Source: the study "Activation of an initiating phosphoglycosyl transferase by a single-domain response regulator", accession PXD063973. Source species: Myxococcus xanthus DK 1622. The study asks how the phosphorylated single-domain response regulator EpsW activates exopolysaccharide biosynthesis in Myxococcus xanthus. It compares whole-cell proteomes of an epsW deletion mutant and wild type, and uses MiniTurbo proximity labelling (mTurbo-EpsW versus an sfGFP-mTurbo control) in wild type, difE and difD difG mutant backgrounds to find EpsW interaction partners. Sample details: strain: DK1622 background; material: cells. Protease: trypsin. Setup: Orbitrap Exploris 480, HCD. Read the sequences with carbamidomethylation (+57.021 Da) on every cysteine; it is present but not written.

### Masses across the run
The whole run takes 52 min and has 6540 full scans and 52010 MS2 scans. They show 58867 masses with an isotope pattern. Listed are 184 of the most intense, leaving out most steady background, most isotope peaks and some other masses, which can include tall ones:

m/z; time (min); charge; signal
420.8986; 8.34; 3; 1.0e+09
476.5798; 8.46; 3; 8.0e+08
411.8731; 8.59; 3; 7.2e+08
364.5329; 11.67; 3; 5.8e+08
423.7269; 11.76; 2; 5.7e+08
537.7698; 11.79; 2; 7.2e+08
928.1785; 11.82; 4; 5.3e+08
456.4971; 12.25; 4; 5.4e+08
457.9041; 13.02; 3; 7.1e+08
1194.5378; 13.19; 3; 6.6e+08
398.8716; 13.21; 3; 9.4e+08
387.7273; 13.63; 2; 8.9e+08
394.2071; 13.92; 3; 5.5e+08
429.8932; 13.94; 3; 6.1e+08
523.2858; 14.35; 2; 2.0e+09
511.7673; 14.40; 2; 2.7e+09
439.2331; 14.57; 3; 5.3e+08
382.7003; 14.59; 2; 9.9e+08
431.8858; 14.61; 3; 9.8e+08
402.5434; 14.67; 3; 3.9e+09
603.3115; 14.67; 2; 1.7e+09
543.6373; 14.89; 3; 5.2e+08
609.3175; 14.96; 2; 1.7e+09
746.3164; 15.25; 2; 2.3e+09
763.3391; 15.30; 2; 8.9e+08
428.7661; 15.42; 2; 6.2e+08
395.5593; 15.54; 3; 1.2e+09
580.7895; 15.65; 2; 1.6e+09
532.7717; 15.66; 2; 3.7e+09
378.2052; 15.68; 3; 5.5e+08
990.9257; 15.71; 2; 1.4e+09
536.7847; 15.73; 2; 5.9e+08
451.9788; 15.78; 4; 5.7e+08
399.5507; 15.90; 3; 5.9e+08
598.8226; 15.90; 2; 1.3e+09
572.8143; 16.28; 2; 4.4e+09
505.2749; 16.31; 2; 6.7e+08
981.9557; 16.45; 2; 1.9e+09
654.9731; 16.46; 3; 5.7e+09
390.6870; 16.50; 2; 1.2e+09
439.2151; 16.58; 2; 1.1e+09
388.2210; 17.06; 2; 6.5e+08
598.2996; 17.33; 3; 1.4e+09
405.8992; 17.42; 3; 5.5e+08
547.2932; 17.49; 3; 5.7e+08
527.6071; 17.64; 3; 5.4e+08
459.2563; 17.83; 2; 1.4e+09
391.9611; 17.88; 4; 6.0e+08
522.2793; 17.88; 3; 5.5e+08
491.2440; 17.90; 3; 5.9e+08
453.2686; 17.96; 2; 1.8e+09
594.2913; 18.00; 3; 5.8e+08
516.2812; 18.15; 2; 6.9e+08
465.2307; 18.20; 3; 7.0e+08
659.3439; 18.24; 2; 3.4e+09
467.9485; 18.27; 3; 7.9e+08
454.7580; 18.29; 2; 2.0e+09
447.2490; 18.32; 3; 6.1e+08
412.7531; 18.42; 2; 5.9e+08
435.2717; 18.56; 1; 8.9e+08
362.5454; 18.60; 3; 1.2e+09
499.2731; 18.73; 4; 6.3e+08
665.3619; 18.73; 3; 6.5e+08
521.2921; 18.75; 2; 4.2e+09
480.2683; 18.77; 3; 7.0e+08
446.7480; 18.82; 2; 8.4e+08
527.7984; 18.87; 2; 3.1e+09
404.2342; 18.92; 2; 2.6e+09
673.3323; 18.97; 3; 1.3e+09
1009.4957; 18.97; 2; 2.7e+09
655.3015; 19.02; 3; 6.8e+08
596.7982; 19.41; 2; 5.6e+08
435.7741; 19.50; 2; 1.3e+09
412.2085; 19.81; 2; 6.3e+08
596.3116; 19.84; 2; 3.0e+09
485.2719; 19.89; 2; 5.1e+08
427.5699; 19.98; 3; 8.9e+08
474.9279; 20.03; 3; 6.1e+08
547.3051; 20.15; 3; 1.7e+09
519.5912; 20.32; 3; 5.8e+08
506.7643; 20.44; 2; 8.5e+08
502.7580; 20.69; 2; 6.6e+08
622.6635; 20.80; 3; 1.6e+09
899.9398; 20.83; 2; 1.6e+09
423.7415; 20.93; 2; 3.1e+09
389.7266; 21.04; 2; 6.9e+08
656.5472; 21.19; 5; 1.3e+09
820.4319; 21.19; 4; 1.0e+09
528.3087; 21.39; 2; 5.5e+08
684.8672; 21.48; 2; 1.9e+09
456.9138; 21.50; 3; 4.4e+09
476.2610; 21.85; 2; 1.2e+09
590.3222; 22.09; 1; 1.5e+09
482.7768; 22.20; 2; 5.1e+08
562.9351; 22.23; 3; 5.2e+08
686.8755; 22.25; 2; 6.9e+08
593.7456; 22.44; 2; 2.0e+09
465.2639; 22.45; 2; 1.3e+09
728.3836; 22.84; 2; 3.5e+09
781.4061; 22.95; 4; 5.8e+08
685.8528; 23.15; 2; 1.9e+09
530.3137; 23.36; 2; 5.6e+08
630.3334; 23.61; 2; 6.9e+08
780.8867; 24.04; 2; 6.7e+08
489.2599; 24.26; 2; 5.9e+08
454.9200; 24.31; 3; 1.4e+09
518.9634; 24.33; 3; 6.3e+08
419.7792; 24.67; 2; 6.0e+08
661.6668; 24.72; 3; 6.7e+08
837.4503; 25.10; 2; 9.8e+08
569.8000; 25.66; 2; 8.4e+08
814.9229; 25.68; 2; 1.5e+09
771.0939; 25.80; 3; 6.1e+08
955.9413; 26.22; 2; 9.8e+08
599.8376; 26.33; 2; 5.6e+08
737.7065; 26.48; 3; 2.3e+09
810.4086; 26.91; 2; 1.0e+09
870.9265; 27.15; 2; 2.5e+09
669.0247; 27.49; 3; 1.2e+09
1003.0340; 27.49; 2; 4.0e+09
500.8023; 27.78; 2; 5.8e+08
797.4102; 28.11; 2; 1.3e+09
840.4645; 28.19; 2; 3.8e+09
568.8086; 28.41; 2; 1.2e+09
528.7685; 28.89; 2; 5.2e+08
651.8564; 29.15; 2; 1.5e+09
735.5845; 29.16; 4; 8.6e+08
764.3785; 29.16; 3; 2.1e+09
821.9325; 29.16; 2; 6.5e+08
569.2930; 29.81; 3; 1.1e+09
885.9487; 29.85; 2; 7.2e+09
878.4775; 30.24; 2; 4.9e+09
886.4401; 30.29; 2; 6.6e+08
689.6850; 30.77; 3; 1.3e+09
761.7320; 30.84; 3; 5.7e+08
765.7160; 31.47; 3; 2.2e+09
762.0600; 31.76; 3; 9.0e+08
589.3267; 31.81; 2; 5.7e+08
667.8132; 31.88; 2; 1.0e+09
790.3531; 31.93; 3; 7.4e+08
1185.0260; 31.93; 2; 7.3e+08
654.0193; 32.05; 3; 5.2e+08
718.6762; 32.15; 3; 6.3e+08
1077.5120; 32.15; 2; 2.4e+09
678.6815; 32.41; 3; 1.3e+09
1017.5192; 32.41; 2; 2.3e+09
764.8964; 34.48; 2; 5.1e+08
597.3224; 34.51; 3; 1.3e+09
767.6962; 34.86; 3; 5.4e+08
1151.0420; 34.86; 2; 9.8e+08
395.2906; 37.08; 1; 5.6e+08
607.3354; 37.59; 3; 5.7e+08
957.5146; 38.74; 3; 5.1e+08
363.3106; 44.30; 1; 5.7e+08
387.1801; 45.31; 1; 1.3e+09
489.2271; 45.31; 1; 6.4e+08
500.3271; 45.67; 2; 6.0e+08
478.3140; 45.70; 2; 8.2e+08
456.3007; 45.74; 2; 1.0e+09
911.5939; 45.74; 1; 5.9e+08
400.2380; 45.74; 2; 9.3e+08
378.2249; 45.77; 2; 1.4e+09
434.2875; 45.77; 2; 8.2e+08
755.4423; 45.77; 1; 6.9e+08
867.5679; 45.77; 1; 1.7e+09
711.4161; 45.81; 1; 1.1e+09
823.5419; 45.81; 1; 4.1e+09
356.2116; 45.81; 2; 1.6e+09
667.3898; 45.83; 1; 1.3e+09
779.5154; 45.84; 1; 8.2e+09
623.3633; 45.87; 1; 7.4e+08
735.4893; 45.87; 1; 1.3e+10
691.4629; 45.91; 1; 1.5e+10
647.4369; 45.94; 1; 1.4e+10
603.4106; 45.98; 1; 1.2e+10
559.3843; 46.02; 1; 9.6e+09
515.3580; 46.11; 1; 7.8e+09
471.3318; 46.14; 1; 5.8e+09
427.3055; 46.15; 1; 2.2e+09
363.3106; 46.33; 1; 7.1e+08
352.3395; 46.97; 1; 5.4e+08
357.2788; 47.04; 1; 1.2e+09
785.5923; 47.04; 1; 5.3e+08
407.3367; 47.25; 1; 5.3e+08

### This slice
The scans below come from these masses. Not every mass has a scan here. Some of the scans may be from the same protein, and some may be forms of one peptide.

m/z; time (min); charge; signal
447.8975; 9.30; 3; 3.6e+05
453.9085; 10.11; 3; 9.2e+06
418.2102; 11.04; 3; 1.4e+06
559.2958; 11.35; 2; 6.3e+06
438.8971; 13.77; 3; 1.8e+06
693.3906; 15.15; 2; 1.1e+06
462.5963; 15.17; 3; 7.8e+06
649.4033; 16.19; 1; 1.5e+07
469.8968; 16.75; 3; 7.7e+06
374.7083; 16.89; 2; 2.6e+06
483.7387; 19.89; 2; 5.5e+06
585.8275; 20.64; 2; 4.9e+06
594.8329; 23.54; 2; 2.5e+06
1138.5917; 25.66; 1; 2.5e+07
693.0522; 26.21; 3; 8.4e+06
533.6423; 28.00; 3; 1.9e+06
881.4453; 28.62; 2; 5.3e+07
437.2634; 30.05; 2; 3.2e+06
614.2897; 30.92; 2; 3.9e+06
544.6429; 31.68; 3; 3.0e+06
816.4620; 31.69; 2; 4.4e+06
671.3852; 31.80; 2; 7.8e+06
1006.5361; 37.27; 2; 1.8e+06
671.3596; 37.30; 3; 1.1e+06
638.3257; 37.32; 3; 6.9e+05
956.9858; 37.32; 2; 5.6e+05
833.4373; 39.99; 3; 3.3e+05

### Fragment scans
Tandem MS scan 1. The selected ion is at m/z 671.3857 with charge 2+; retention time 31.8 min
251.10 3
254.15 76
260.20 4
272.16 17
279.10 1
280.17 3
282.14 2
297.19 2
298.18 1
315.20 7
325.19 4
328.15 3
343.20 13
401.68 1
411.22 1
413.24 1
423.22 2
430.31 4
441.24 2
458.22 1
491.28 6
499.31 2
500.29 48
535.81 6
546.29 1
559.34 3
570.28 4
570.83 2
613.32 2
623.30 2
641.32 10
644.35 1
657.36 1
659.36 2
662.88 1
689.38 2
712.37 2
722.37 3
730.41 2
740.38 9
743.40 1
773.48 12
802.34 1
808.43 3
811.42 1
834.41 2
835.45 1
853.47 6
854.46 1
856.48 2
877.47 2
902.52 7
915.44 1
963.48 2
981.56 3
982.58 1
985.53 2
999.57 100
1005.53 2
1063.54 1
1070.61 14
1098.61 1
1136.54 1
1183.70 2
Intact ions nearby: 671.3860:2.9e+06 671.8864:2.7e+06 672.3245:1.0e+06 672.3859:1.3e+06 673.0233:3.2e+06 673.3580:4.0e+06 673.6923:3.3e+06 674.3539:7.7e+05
ID: GTLAPETLEAVLK 99%
Labelled peaks: 254.15 is b3-H2O, 260.20 is y2, 272.16 is b3, 315.20 is a4, 325.19 is b4-H2O, 328.15 is internal PET, 343.20 is b4, 411.22 is internal LAPE, 430.31 is y4, 441.24 is internal PETL, 491.28 is y9-H2O++, 500.29 is y9++, 535.81 is y10++, 559.34 is y5, 570.28 is internal PETLE, 641.32 is internal PETLEA, 662.88 is prec-NH3++, 773.48 is y7, 902.52 is y8, 981.56 is y9-H2O, 999.57 is y9, 1070.61 is y10, 1183.70 is y11
Likely interfering peptide: RGDAAEMALLELVDRPEK, 3+, precursor 671.69. Ions: 856.48 is y7, 915.44 is b9, 985.53 is y8, 1098.61 is y9

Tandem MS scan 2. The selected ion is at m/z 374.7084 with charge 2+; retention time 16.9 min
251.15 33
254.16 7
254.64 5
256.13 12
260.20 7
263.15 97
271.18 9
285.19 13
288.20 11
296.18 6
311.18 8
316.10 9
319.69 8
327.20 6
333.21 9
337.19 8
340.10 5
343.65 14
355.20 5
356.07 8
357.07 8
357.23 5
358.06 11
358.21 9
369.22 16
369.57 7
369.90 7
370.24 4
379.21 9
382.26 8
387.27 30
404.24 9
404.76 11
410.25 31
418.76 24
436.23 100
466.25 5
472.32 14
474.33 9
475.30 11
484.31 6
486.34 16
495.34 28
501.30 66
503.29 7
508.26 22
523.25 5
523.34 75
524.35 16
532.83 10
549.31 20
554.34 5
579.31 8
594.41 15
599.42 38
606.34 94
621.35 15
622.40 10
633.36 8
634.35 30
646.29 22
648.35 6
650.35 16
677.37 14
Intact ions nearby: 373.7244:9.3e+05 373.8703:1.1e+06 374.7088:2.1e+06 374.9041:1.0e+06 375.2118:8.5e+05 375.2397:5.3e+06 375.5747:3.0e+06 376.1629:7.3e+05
ID: AAGIGFGR 90%
Labelled peaks: 379.21 is y3, 436.23 is y4, 606.34 is y6, 677.37 is y7
Likely interfering peptide: RPGVLVPASVK, 3+, precursor 374.90. Ions: 254.16 is b2, 311.18 is b3, 333.21 is y3, 410.25 is b4, 501.30 is y5, 523.34 is b5, 622.40 is b6

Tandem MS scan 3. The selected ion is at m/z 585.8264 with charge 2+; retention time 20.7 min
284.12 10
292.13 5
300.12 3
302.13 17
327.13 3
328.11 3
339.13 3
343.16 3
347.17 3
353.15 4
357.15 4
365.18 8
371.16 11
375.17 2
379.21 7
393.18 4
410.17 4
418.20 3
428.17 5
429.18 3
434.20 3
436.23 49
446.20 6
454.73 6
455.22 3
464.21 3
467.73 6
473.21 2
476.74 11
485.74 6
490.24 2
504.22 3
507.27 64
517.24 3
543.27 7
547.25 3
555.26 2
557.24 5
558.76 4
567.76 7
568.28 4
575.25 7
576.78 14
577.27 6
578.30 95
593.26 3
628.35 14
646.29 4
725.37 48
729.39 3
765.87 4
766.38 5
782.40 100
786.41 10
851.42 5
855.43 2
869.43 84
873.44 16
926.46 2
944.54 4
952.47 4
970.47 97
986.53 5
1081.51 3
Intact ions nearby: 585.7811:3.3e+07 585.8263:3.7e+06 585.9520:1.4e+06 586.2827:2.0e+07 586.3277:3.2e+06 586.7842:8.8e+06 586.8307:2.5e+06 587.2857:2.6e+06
ID: LALSGTPIENR 45%; LALSGTPLENR 45%
Labelled peaks for the first candidate: 418.20 is y3, 628.35 is y5, 729.39 is y6, 786.41 is y7, 855.43 is y8-H2O, 873.44 is y8, 986.53 is y9

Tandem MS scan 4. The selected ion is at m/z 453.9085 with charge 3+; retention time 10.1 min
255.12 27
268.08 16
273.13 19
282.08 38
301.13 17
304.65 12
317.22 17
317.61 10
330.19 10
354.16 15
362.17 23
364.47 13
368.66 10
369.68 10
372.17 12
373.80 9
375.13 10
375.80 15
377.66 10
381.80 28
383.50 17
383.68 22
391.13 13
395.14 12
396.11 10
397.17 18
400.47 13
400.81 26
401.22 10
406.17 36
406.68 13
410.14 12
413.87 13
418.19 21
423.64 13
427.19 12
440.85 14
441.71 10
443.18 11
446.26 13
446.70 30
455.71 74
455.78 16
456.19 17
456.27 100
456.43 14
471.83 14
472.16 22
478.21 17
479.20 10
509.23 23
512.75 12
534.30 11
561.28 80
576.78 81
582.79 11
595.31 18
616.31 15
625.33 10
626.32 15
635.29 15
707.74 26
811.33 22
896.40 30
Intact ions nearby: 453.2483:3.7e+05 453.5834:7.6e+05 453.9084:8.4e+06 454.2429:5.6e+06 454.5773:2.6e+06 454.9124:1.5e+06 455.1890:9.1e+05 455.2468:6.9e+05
ID: unknown

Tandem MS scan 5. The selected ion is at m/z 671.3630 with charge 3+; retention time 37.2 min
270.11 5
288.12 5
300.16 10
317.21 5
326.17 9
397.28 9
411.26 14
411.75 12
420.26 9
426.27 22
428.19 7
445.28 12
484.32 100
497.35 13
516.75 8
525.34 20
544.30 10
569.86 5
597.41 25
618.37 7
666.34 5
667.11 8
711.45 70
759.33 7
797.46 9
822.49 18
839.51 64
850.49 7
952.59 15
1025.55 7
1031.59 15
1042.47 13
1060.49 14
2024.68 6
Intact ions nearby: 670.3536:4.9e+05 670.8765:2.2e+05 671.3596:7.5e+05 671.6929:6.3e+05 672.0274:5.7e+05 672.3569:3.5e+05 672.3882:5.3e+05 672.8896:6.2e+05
ID: LGETTMSGPWLQNLPIVR 90%
Labelled peaks: 270.11 is internal GET-H2O, 288.12 is internal GET, 300.16 is b3, 411.75 is y7-NH3++, 420.26 is y7++, 428.19 is internal SGPW, 484.32 is y4, 597.41 is y5, 618.37 is y10++, 711.45 is y6, 759.33 is b8-H2O, 822.49 is y7-NH3, 839.51 is y7, 952.59 is y8, 1042.47 is b10-H2O, 1060.49 is b10

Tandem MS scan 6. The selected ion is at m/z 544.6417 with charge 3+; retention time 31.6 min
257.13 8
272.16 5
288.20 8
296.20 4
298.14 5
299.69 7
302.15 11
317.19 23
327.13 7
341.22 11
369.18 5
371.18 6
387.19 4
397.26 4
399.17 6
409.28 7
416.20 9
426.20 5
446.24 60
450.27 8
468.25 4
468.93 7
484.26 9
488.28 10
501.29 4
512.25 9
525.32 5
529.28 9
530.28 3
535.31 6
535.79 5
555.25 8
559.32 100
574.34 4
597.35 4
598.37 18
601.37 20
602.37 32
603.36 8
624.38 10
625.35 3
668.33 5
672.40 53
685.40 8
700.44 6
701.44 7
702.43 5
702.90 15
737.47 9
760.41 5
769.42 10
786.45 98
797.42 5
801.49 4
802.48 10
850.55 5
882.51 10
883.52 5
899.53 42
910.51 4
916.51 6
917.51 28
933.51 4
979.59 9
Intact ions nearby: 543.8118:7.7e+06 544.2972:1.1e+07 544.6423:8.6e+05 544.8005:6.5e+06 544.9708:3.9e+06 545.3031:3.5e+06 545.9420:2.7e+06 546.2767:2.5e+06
ID: TVAVVASAFTSPLVNR 90%
Labelled peaks: 272.16 is b3, 299.69 is y5++, 598.37 is y5, 685.40 is y6, 769.42 is y7-NH3, 786.45 is y7, 933.51 is y8
Likely interfering peptide: GMLNLLEAAR, 2+, precursor 544.30. Ions: 302.15 is b3, 317.19 is y3, 416.20 is b4, 446.24 is y4, 529.28 is b5, 559.32 is y5, 672.40 is y6, 899.53 is y8

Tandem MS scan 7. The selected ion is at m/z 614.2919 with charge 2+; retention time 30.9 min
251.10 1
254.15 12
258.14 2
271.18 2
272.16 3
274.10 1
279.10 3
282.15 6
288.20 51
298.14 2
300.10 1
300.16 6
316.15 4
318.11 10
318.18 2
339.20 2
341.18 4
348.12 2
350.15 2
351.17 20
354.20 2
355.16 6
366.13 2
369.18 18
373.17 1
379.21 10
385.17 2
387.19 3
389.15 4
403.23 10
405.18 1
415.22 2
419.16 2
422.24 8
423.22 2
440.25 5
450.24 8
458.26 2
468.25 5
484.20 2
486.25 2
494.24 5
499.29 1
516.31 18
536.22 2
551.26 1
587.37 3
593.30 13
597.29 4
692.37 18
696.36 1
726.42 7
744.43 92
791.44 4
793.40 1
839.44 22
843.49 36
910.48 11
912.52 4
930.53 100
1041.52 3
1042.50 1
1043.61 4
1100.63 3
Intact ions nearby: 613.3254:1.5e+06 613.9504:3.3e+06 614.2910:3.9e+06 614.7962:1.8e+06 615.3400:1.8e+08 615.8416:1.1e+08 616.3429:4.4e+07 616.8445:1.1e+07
ID: ADMAFVVDGFR 99%
Labelled peaks: 300.10 is b3-H2O, 318.11 is b3, 379.21 is y3, 389.15 is b4, 494.24 is y4, 536.22 is b5, 593.30 is y5, 692.37 is y6, 839.44 is y7, 910.48 is y8, 1041.52 is y9

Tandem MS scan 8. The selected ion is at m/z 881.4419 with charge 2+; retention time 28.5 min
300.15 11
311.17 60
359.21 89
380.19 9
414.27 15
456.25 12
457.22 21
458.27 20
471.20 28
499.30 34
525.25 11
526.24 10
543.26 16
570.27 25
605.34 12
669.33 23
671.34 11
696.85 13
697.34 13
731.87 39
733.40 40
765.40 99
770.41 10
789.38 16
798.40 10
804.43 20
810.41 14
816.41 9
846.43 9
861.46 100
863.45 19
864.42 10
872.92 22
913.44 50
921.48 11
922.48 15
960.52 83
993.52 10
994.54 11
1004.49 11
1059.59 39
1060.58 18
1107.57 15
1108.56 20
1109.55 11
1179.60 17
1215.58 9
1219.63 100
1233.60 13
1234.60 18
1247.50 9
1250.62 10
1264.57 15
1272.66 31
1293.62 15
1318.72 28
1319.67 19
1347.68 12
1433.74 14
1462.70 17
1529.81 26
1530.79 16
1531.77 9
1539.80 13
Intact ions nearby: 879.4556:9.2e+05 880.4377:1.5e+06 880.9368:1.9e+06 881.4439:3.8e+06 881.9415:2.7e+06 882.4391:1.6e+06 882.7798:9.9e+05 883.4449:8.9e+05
ID: MTPNVCVVGAGAFVPSR 99%
Labelled peaks: 311.17 is internal PNV, 359.21 is y3, 458.27 is y4, 471.20 is internal PNVC, 525.25 is b5-H2O, 526.24 is b5-NH3, 543.26 is b5, 570.27 is internal PNVCV, 605.34 is y5, 669.33 is internal PNVCVV, 733.40 is y7, 765.40 is y15++, 804.43 is y8, 861.46 is y9, 872.92 is prec-NH3++, 960.52 is y10, 1059.59 is y11, 1219.63 is y12, 1529.81 is y15

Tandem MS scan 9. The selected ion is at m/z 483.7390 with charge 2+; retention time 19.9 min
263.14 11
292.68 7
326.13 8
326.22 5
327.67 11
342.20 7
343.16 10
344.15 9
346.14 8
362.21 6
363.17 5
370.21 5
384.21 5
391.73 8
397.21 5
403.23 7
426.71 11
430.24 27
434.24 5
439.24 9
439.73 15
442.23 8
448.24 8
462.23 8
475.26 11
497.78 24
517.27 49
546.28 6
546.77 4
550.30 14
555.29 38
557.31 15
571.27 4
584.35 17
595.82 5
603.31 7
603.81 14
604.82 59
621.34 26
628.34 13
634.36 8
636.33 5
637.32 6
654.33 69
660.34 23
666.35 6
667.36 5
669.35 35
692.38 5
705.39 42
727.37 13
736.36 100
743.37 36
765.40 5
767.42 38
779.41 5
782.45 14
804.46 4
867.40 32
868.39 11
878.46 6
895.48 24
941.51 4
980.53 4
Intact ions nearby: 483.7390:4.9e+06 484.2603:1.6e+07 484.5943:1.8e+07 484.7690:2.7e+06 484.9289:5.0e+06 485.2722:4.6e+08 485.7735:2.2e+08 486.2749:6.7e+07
ID: VMDAFVER 99%
Labelled peaks: 346.14 is b3, 403.23 is y3, 550.30 is y4, 621.34 is y5, 736.36 is y6, 867.40 is y7
Likely interfering peptide: IEVDVQLHSPSAR, 3+, precursor 484.26. Ions: 342.20 is b3, 430.24 is y4, 517.27 is y5, 654.33 is y6, 767.42 is y7, 895.48 is y8

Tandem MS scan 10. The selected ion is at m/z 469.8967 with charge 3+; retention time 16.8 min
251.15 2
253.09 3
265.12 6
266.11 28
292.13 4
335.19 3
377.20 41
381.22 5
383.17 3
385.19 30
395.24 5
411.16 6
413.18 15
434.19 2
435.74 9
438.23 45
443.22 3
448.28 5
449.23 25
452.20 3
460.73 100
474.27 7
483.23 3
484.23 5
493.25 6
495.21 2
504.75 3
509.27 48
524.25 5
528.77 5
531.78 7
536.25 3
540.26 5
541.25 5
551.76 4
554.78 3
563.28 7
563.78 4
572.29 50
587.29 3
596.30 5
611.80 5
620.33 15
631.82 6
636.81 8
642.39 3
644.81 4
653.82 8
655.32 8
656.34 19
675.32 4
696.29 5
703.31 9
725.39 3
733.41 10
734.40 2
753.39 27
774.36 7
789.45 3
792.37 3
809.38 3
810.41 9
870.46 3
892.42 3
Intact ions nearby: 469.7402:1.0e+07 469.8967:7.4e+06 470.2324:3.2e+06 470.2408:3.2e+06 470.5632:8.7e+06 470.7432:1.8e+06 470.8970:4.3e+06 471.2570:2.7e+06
ID: TYSADHLGDLTSK 99%
Labelled peaks: 265.12 is b2, 335.19 is y3, 435.74 is y8++, 448.28 is y4, 493.25 is y9++, 528.77 is y10++, 563.28 is y11-H2O++, 563.78 is y11-NH3++, 572.29 is y11++, 620.33 is y6, 644.81 is y12-H2O++, 653.82 is y12++, 733.41 is y7, 870.46 is y8

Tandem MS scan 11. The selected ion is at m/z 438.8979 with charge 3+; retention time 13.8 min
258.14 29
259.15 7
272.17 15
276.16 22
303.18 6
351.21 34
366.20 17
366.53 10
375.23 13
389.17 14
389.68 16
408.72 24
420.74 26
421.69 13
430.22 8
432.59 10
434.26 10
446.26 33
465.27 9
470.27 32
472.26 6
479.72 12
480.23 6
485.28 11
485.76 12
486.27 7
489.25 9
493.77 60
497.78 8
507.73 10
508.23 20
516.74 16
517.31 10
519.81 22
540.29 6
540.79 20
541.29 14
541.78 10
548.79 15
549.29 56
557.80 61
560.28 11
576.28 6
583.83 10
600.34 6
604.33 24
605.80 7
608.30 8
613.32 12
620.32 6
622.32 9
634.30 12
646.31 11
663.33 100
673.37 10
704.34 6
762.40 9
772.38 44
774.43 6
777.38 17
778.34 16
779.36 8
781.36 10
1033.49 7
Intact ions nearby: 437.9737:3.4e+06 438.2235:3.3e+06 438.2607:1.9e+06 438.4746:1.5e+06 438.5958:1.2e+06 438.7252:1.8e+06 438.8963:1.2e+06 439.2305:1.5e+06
ID: AEQGLDAEGLRR 99%
Labelled peaks: 351.21 is y6++, 408.72 is y7++, 493.77 is y9++, 548.79 is y10-H2O++, 549.29 is y10-NH3++, 557.80 is y10++, 613.32 is y11-H2O++, 622.32 is y11++
Likely interfering peptide: MLSHHGNPTGISAAVEK, 4+, precursor 437.97. Ions: 276.16 is y2, 375.23 is y3, 446.26 is y4, 604.33 is y6, 774.43 is y8

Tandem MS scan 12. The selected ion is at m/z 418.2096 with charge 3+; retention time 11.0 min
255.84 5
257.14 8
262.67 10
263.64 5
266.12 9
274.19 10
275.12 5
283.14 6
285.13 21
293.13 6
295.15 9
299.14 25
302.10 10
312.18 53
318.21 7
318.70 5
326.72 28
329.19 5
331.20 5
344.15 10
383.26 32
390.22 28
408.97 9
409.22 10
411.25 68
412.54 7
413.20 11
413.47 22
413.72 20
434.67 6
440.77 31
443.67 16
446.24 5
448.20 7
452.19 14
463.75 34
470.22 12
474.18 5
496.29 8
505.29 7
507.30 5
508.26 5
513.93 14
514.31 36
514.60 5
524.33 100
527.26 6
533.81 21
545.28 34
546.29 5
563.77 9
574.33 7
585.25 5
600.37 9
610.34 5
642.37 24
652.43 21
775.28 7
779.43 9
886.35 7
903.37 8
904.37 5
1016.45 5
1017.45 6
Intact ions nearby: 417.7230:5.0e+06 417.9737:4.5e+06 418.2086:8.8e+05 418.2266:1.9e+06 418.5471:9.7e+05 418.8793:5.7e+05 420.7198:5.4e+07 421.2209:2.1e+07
ID: YYFHQPNKR 90%
Labelled peaks: 299.14 is a2, 390.22 is y6++, 412.54 is prec-NH3+++, 413.20 is internal FHQ, 463.75 is y7++, 514.31 is y4, 545.28 is y8++, 642.37 is y5, 779.43 is y6

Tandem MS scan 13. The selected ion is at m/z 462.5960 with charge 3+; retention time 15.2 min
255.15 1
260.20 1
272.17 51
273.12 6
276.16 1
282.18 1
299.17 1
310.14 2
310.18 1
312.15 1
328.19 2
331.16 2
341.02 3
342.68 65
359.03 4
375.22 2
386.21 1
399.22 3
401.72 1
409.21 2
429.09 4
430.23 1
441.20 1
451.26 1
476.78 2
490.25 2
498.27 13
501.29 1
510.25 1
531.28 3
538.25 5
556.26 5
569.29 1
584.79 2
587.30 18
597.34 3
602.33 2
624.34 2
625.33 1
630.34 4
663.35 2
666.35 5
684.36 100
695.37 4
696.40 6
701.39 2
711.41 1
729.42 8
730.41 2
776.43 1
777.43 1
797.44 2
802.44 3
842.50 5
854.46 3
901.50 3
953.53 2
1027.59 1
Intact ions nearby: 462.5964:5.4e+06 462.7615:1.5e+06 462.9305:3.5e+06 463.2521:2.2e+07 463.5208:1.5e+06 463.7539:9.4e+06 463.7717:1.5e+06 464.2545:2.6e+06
ID: SGQIVVTVSKDPR 99%
Labelled peaks: 255.15 is y2-NH3, 272.17 is y2, 273.12 is b3, 299.17 is internal GQI, 331.16 is internal SKD, 386.21 is b4, 401.72 is y7++, 430.23 is internal VSKD, 451.26 is y8++, 498.27 is y4-NH3, 597.34 is b12-H2O++, 602.33 is y5, 701.39 is y6, 802.44 is y7, 854.46 is b9-NH3, 901.50 is y8
Likely interfering peptide: AGLPPDVEK, 2+, precursor 463.25. Ions: 375.22 is y3, 490.25 is y4, 587.30 is y5, 684.36 is y6, 797.44 is y7

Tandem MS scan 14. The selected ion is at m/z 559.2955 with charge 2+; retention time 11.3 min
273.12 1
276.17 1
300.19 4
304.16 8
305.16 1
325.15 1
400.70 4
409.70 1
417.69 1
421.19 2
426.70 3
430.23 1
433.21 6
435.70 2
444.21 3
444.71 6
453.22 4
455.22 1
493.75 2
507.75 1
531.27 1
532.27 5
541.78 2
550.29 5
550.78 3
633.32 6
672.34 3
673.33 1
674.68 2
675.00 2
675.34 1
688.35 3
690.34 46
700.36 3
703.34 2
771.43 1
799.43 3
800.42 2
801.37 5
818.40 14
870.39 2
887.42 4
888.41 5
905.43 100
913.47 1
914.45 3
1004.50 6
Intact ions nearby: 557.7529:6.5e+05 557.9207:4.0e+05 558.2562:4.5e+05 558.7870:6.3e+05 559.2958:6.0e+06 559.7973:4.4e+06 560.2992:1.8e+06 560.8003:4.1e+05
ID: LVSQGTVEER 99%
Labelled peaks: 273.12 is internal SQG, 300.19 is b3, 304.16 is y2, 400.70 is y7-H2O++, 409.70 is y7++, 433.21 is y3, 444.21 is y8-H2O++, 444.71 is y8-NH3++, 453.22 is y8++, 493.75 is y9-H2O++, 532.27 is y4, 550.29 is prec-H2O++, 550.78 is prec-NH3++, 633.32 is y5, 690.34 is y6, 801.37 is y7-NH3, 818.40 is y7, 887.42 is y8-H2O, 888.41 is y8-NH3, 905.43 is y8, 1004.50 is y9

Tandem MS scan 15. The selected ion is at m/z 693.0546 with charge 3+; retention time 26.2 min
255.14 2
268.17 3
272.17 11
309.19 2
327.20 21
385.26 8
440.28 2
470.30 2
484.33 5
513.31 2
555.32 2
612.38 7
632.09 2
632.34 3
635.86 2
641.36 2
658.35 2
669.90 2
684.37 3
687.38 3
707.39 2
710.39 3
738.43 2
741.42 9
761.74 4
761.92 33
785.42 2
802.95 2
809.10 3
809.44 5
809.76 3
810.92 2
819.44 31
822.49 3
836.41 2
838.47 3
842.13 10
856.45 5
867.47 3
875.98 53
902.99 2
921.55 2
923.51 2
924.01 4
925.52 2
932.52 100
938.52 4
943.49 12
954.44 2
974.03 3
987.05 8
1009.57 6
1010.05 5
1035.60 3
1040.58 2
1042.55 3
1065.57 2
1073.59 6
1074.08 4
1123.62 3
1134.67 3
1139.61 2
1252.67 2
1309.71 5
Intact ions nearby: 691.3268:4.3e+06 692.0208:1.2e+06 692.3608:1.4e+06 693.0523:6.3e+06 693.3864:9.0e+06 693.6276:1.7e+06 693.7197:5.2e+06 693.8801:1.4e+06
ID: NVLLDGRPVAVSDEQVLPR 99%
Labelled peaks: 255.14 is y2-NH3, 268.17 is internal PVA, 272.17 is y2, 309.19 is b3-H2O, 327.20 is b3, 385.26 is y3, 440.28 is b4, 484.33 is y4, 612.38 is y5, 687.38 is prec-NH3+++, 741.42 is y6, 761.92 is y14++, 810.92 is y15-NH3++, 819.44 is y15++, 856.45 is y7, 867.47 is y16-NH3++, 875.98 is y16++, 923.51 is y17-H2O++, 924.01 is y17-NH3++, 932.52 is y17++, 943.49 is y8, 1035.60 is b10, 1042.55 is y9, 1134.67 is b11, 1309.71 is y12

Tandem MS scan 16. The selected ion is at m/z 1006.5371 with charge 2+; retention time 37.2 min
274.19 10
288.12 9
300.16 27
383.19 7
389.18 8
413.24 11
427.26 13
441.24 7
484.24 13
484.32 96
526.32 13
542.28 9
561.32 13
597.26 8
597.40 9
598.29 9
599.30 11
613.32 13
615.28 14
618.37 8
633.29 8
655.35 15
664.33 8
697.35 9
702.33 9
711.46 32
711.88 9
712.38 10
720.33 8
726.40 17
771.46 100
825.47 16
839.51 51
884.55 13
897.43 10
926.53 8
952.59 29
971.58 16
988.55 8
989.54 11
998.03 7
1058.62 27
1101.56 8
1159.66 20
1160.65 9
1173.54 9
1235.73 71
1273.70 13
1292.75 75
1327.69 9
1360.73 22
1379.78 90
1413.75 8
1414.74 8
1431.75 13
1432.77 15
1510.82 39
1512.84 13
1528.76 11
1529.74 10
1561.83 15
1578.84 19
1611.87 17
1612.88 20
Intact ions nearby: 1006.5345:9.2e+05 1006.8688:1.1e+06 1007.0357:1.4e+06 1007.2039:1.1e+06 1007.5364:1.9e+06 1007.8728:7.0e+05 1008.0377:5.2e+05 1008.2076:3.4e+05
The same neutral mass as scan 5, in a different charge state and at about the same time. The peaks in common include scan 5's b3, y4, y5, y6, y7, y8 and y10++.
ID: LGETTMSGPWLQNLPIVR 99%
Labelled peaks: 274.19 is y2, 288.12 is internal GET, 300.16 is b3, 383.19 is b4-H2O, 484.24 is b5-H2O, 484.32 is y4, 561.32 is y9-NH3++, 597.40 is y5, 615.28 is b6-H2O, 618.37 is y10++, 633.29 is b6, 711.46 is y6, 720.33 is b7, 839.51 is y7, 952.59 is y8, 998.03 is prec-NH3++, 1235.73 is y10, 1292.75 is y11, 1379.78 is y12, 1510.82 is y13, 1528.76 is b14, 1611.87 is y14, 1612.88 is y14 13C
Likely interfering peptide: IIAEVEAVTGDQTIFASNTSSIPITELAK, 3+, precursor 1006.87. Ions: 427.26 is b4, 526.32 is b5, 726.40 is b7, 771.46 is y7, 825.47 is b8, 884.55 is y8, 926.53 is b9, 971.58 is y9, 1058.62 is y10, 1159.66 is y11, 1273.70 is y12, 1360.73 is y13, 1578.84 is y15

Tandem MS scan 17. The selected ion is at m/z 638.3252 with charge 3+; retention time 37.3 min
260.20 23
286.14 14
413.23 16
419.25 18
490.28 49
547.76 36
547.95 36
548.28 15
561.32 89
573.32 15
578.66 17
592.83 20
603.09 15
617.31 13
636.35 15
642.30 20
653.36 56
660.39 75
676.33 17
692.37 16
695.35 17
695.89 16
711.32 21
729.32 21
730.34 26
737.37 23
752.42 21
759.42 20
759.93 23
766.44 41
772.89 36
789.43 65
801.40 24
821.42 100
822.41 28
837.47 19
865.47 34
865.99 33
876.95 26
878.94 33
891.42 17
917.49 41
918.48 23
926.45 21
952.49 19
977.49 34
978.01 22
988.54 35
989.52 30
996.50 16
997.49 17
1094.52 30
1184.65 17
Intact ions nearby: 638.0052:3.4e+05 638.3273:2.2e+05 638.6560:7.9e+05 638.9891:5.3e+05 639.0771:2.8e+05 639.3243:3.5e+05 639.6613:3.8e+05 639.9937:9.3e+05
ID: MVAAGPDSPVAQEVAALMR 99%
Labelled peaks: 419.25 is y3, 490.28 is y4, 561.32 is y5, 592.83 is y11++, 636.35 is y12++, 642.30 is b7, 660.39 is y6, 711.32 is b8-H2O, 729.32 is b8, 789.43 is y7, 917.49 is y8, 988.54 is y9, 996.50 is b11, 1184.65 is y11

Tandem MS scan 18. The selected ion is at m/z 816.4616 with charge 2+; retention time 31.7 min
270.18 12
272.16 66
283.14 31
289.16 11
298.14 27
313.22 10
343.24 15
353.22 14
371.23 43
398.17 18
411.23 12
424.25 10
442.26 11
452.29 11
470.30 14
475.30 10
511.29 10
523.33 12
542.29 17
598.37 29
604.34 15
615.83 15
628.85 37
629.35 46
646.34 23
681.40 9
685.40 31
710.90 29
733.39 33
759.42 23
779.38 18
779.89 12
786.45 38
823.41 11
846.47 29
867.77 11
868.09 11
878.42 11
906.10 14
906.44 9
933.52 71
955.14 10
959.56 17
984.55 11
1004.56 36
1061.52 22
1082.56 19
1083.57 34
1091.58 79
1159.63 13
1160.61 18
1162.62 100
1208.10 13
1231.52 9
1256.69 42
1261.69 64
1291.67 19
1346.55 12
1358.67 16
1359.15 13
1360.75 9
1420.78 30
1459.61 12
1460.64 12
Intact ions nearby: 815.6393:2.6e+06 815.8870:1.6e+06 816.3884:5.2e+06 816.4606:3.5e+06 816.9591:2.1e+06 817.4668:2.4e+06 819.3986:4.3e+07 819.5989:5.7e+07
Same neutral mass as scan 6, at another charge and at about the same time. The peaks in common include scan 6's b3, y5, y6, y7 and y8.
ID: TVAVVASAFTSPLVNR 99%
Labelled peaks: 270.18 is internal VAV, 272.16 is b3, 289.16 is y2, 353.22 is b4-H2O, 371.23 is b4, 424.25 is internal PLVN, 452.29 is b5-H2O, 470.30 is b5, 523.33 is b6-H2O, 598.37 is y5, 681.40 is b8-H2O, 685.40 is y6, 786.45 is y7, 846.47 is b9, 933.52 is y8, 1004.56 is y9, 1091.58 is y10, 1162.62 is y11, 1261.69 is y12, 1360.75 is y13

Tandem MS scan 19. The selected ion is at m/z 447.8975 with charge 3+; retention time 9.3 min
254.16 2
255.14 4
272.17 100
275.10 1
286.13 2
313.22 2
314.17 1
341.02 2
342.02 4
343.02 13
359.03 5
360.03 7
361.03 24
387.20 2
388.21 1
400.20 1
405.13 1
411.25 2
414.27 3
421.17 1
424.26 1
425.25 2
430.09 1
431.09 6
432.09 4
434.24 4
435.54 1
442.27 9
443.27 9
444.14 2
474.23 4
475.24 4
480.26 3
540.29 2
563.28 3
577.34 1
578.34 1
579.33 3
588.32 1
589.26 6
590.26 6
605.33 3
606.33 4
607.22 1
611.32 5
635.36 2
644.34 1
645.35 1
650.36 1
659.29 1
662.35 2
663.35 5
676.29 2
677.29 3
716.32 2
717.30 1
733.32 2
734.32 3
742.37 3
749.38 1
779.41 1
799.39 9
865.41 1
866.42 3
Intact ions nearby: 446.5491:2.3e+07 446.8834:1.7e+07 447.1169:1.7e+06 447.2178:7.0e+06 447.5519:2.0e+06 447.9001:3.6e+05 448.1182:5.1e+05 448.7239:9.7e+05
ID: SGHVVVAEEGTTR 90%
Labelled peaks: 434.24 is y4, 474.23 is b10-H2O++, 480.26 is b5, 563.28 is y5, 579.33 is b6, 650.36 is b7, 779.41 is b8
Likely interfering peptide: KIAEYGSDSDPR, 3+, precursor 446.55. Ions: 272.17 is y2, 313.22 is b3, 387.20 is y3, 442.27 is b4, 589.26 is y5, 605.33 is b5, 662.35 is b6, 676.29 is y6, 749.38 is b7

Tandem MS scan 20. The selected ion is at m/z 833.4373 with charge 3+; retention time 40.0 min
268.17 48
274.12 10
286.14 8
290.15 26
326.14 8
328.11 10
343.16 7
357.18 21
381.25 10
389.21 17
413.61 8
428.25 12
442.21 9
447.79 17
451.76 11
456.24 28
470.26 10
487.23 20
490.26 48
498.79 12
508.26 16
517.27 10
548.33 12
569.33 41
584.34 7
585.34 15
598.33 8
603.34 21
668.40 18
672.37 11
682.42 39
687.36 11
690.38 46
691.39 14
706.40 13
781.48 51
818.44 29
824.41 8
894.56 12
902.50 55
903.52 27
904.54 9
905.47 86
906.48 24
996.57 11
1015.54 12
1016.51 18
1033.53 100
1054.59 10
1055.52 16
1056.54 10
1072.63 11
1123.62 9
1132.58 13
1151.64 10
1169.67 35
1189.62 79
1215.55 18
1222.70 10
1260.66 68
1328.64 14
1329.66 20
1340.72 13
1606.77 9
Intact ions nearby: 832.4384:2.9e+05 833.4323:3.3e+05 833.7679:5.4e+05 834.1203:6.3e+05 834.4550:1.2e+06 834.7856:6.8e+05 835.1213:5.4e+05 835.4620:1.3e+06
ID: AYDQIIHDVCLPGLPVVFAVDR with an M+1 precursor 90%
Labelled peaks: 290.15 is y2, 389.21 is y3, 451.76 is y8++, 585.34 is y11++, 706.40 is y6, 824.41 is b7-NH3, 902.50 is y8, 1054.59 is y10-H2O, 1055.52 is b9, 1072.63 is y10, 1151.64 is y11-H2O, 1169.67 is y11, 1215.55 is b10, 1328.64 is b11

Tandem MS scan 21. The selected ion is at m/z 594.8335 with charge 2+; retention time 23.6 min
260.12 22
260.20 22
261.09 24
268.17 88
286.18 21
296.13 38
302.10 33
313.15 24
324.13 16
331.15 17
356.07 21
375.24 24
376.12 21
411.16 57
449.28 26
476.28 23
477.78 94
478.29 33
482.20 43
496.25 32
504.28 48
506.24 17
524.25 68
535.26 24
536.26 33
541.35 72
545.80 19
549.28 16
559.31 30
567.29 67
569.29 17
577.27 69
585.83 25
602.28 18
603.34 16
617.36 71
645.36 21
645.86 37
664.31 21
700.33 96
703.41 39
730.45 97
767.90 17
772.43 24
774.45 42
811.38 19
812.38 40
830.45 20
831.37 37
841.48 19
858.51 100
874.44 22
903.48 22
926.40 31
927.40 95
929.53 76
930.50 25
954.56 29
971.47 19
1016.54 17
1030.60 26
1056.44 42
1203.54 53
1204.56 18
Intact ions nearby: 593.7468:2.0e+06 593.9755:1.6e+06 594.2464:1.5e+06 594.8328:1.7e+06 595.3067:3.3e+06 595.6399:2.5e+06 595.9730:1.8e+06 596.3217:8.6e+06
ID: SATAQLLETVR 99%
Labelled peaks: 260.12 is b3, 313.15 is b4-H2O, 375.24 is y3, 504.28 is y4, 585.83 is prec-H2O++, 617.36 is y5, 730.45 is y6, 841.48 is y7-NH3, 858.51 is y7, 929.53 is y8, 1030.60 is y9
Likely interfering peptide: MEDFESSWR, 2+, precursor 593.74. Ions: 261.09 is b2, 376.12 is b3, 535.26 is y4, 664.31 is y5, 926.40 is y7

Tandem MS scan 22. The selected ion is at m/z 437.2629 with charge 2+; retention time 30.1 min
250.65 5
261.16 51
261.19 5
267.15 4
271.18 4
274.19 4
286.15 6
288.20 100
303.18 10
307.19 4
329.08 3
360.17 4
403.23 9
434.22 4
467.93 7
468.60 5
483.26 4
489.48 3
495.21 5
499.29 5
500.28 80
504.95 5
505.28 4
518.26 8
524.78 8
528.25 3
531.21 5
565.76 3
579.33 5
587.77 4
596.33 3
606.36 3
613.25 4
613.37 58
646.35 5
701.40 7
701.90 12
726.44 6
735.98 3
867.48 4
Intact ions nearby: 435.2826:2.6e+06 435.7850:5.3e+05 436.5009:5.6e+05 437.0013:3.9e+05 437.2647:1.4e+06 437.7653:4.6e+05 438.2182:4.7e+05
ID: FIIPDIR 99%
Labelled peaks: 250.65 is y4++, 261.16 is b2, 271.18 is y2-NH3, 288.20 is y2, 307.19 is y5++, 403.23 is y3, 483.26 is y4-NH3, 500.28 is y4, 613.37 is y5

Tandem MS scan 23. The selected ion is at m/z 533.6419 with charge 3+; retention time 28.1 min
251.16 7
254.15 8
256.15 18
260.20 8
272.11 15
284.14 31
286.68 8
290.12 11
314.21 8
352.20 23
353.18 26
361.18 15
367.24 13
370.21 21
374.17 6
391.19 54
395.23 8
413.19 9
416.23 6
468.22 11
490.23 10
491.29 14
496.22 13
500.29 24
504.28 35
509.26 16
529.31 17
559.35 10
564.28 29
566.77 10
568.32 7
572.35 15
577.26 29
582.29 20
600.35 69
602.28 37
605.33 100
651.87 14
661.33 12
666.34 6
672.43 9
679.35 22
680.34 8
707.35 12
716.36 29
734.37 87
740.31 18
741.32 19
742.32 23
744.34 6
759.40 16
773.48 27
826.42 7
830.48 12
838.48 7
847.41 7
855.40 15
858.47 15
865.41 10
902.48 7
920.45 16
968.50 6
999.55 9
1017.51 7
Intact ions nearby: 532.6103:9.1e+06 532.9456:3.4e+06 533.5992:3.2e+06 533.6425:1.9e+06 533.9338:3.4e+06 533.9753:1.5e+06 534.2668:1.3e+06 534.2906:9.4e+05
Relative to scan 1, this peptide measures about 257.15 Da heavier. The peaks in common include scan 1's y2, y5, y7 and y9++. Shifted by that mass: scan 1's b3 to 529.31 (b5 here), b4 to 600.35 (b6 here).
ID: TRGTLAPETLEAVLK 99%
Labelled peaks: 260.20 is y2, 416.23 is b4, 491.29 is y9-H2O++, 500.29 is y9++, 529.31 is b5, 559.35 is y5, 572.35 is a6, 600.35 is b6, 672.43 is y6, 773.48 is y7
Likely interfering peptide: QLQPDPWETLSER, 3+, precursor 533.60. Ions: 370.21 is b3, 391.19 is y3, 504.28 is y4, 582.29 is b5, 605.33 is y5, 679.35 is b6, 734.37 is y6, 920.45 is y7, 1017.51 is y8

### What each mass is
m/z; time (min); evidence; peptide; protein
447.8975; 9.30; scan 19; SGHVVVAEEGTTR; dxs
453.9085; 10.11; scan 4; unlabelled; -
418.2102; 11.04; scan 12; YYFHQPNKR; Beta-ketoacyl-acyl carrier protein synthase (Q1CVW2)
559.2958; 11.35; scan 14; LVSQGTVEER; SNF2/helicase domain protein (Q1D8F3)
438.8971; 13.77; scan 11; AEQGLDAEGLRR; dxs
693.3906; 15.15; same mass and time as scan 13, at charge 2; SGQIVVTVSKDPR; SNF2/helicase domain protein (Q1D8F3)
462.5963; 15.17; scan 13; SGQIVVTVSKDPR; SNF2/helicase domain protein (Q1D8F3)
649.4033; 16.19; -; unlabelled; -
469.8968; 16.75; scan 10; TYSADHLGDLTSK; SNF2/helicase domain protein (Q1D8F3)
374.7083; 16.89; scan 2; AAGIGFGR; SNF2/helicase domain protein (Q1D8F3)
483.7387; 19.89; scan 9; VMDAFVER; Beta-ketoacyl-acyl carrier protein synthase (Q1CVW2)
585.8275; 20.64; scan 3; LALSGTPIENR (I or L uncertain); SNF2/helicase domain protein (Q1D8F3)
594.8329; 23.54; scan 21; SATAQLLETVR; SNF2/helicase domain protein (Q1D8F3)
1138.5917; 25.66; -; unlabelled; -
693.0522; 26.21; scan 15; NVLLDGRPVAVSDEQVLPR; SNF2/helicase domain protein (Q1D8F3)
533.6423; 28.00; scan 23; TRGTLAPETLEAVLK; SNF2/helicase domain protein (Q1D8F3)
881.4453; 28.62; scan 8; MTPNVCVVGAGAFVPSR; Beta-ketoacyl-acyl carrier protein synthase (Q1CVW2)
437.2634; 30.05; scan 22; FIIPDIR; Hydrolase, alpha/beta fold family (Q1D796)
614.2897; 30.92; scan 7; ADMAFVVDGFR; Beta-ketoacyl-acyl carrier protein synthase (Q1CVW2)
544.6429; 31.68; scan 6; TVAVVASAFTSPLVNR; Beta-ketoacyl-acyl carrier protein synthase (Q1CVW2)
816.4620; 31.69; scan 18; TVAVVASAFTSPLVNR; Beta-ketoacyl-acyl carrier protein synthase (Q1CVW2)
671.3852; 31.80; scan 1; GTLAPETLEAVLK; SNF2/helicase domain protein (Q1D8F3)
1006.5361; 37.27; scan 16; LGETTMSGPWLQNLPIVR; SNF2/helicase domain protein (Q1D8F3)
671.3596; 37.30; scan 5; LGETTMSGPWLQNLPIVR; SNF2/helicase domain protein (Q1D8F3)
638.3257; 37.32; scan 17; MVAAGPDSPVAQEVAALMR; Hydrolase, alpha/beta fold family (Q1D796)
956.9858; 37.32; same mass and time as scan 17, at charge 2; MVAAGPDSPVAQEVAALMR; Hydrolase, alpha/beta fold family (Q1D796)
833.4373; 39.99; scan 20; AYDQIIHDVCLPGLPVVFAVDR with an M+1 precursor; dxs

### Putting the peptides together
- Scans 1, 2, 3, 5, 10, 13, 14, 15, 16, 21 and 23: 10 peptides of SNF2/helicase domain protein (MXAN_2859, Q1D8F3). These scans cover residues 21-31, 188-202, 209-227, 234-246, 265-295, 696-706, 875-882 and 958-967 of its 1002 residues.
- Scans 6, 7, 8, 9, 12 and 18: 5 peptides of Beta-ketoacyl-acyl carrier protein synthase (MXAN_7353, Q1CVW2). These scans cover residues 1-17, 157-172, 252-262 and 292-308 of its 370 residues.
- Scans 11, 19 and 20: 3 peptides of 1-deoxy-D-xylulose-5-phosphate synthase (dxs, Q1D3G4). These scans cover residues 356-377, 509-521 and 561-572 of its 583 residues.
- Scans 17 and 22: 2 peptides of Hydrolase, alpha/beta fold family (MXAN_3278, Q1D796). These scans cover residues 48-54 and 154-172 of its 265 residues.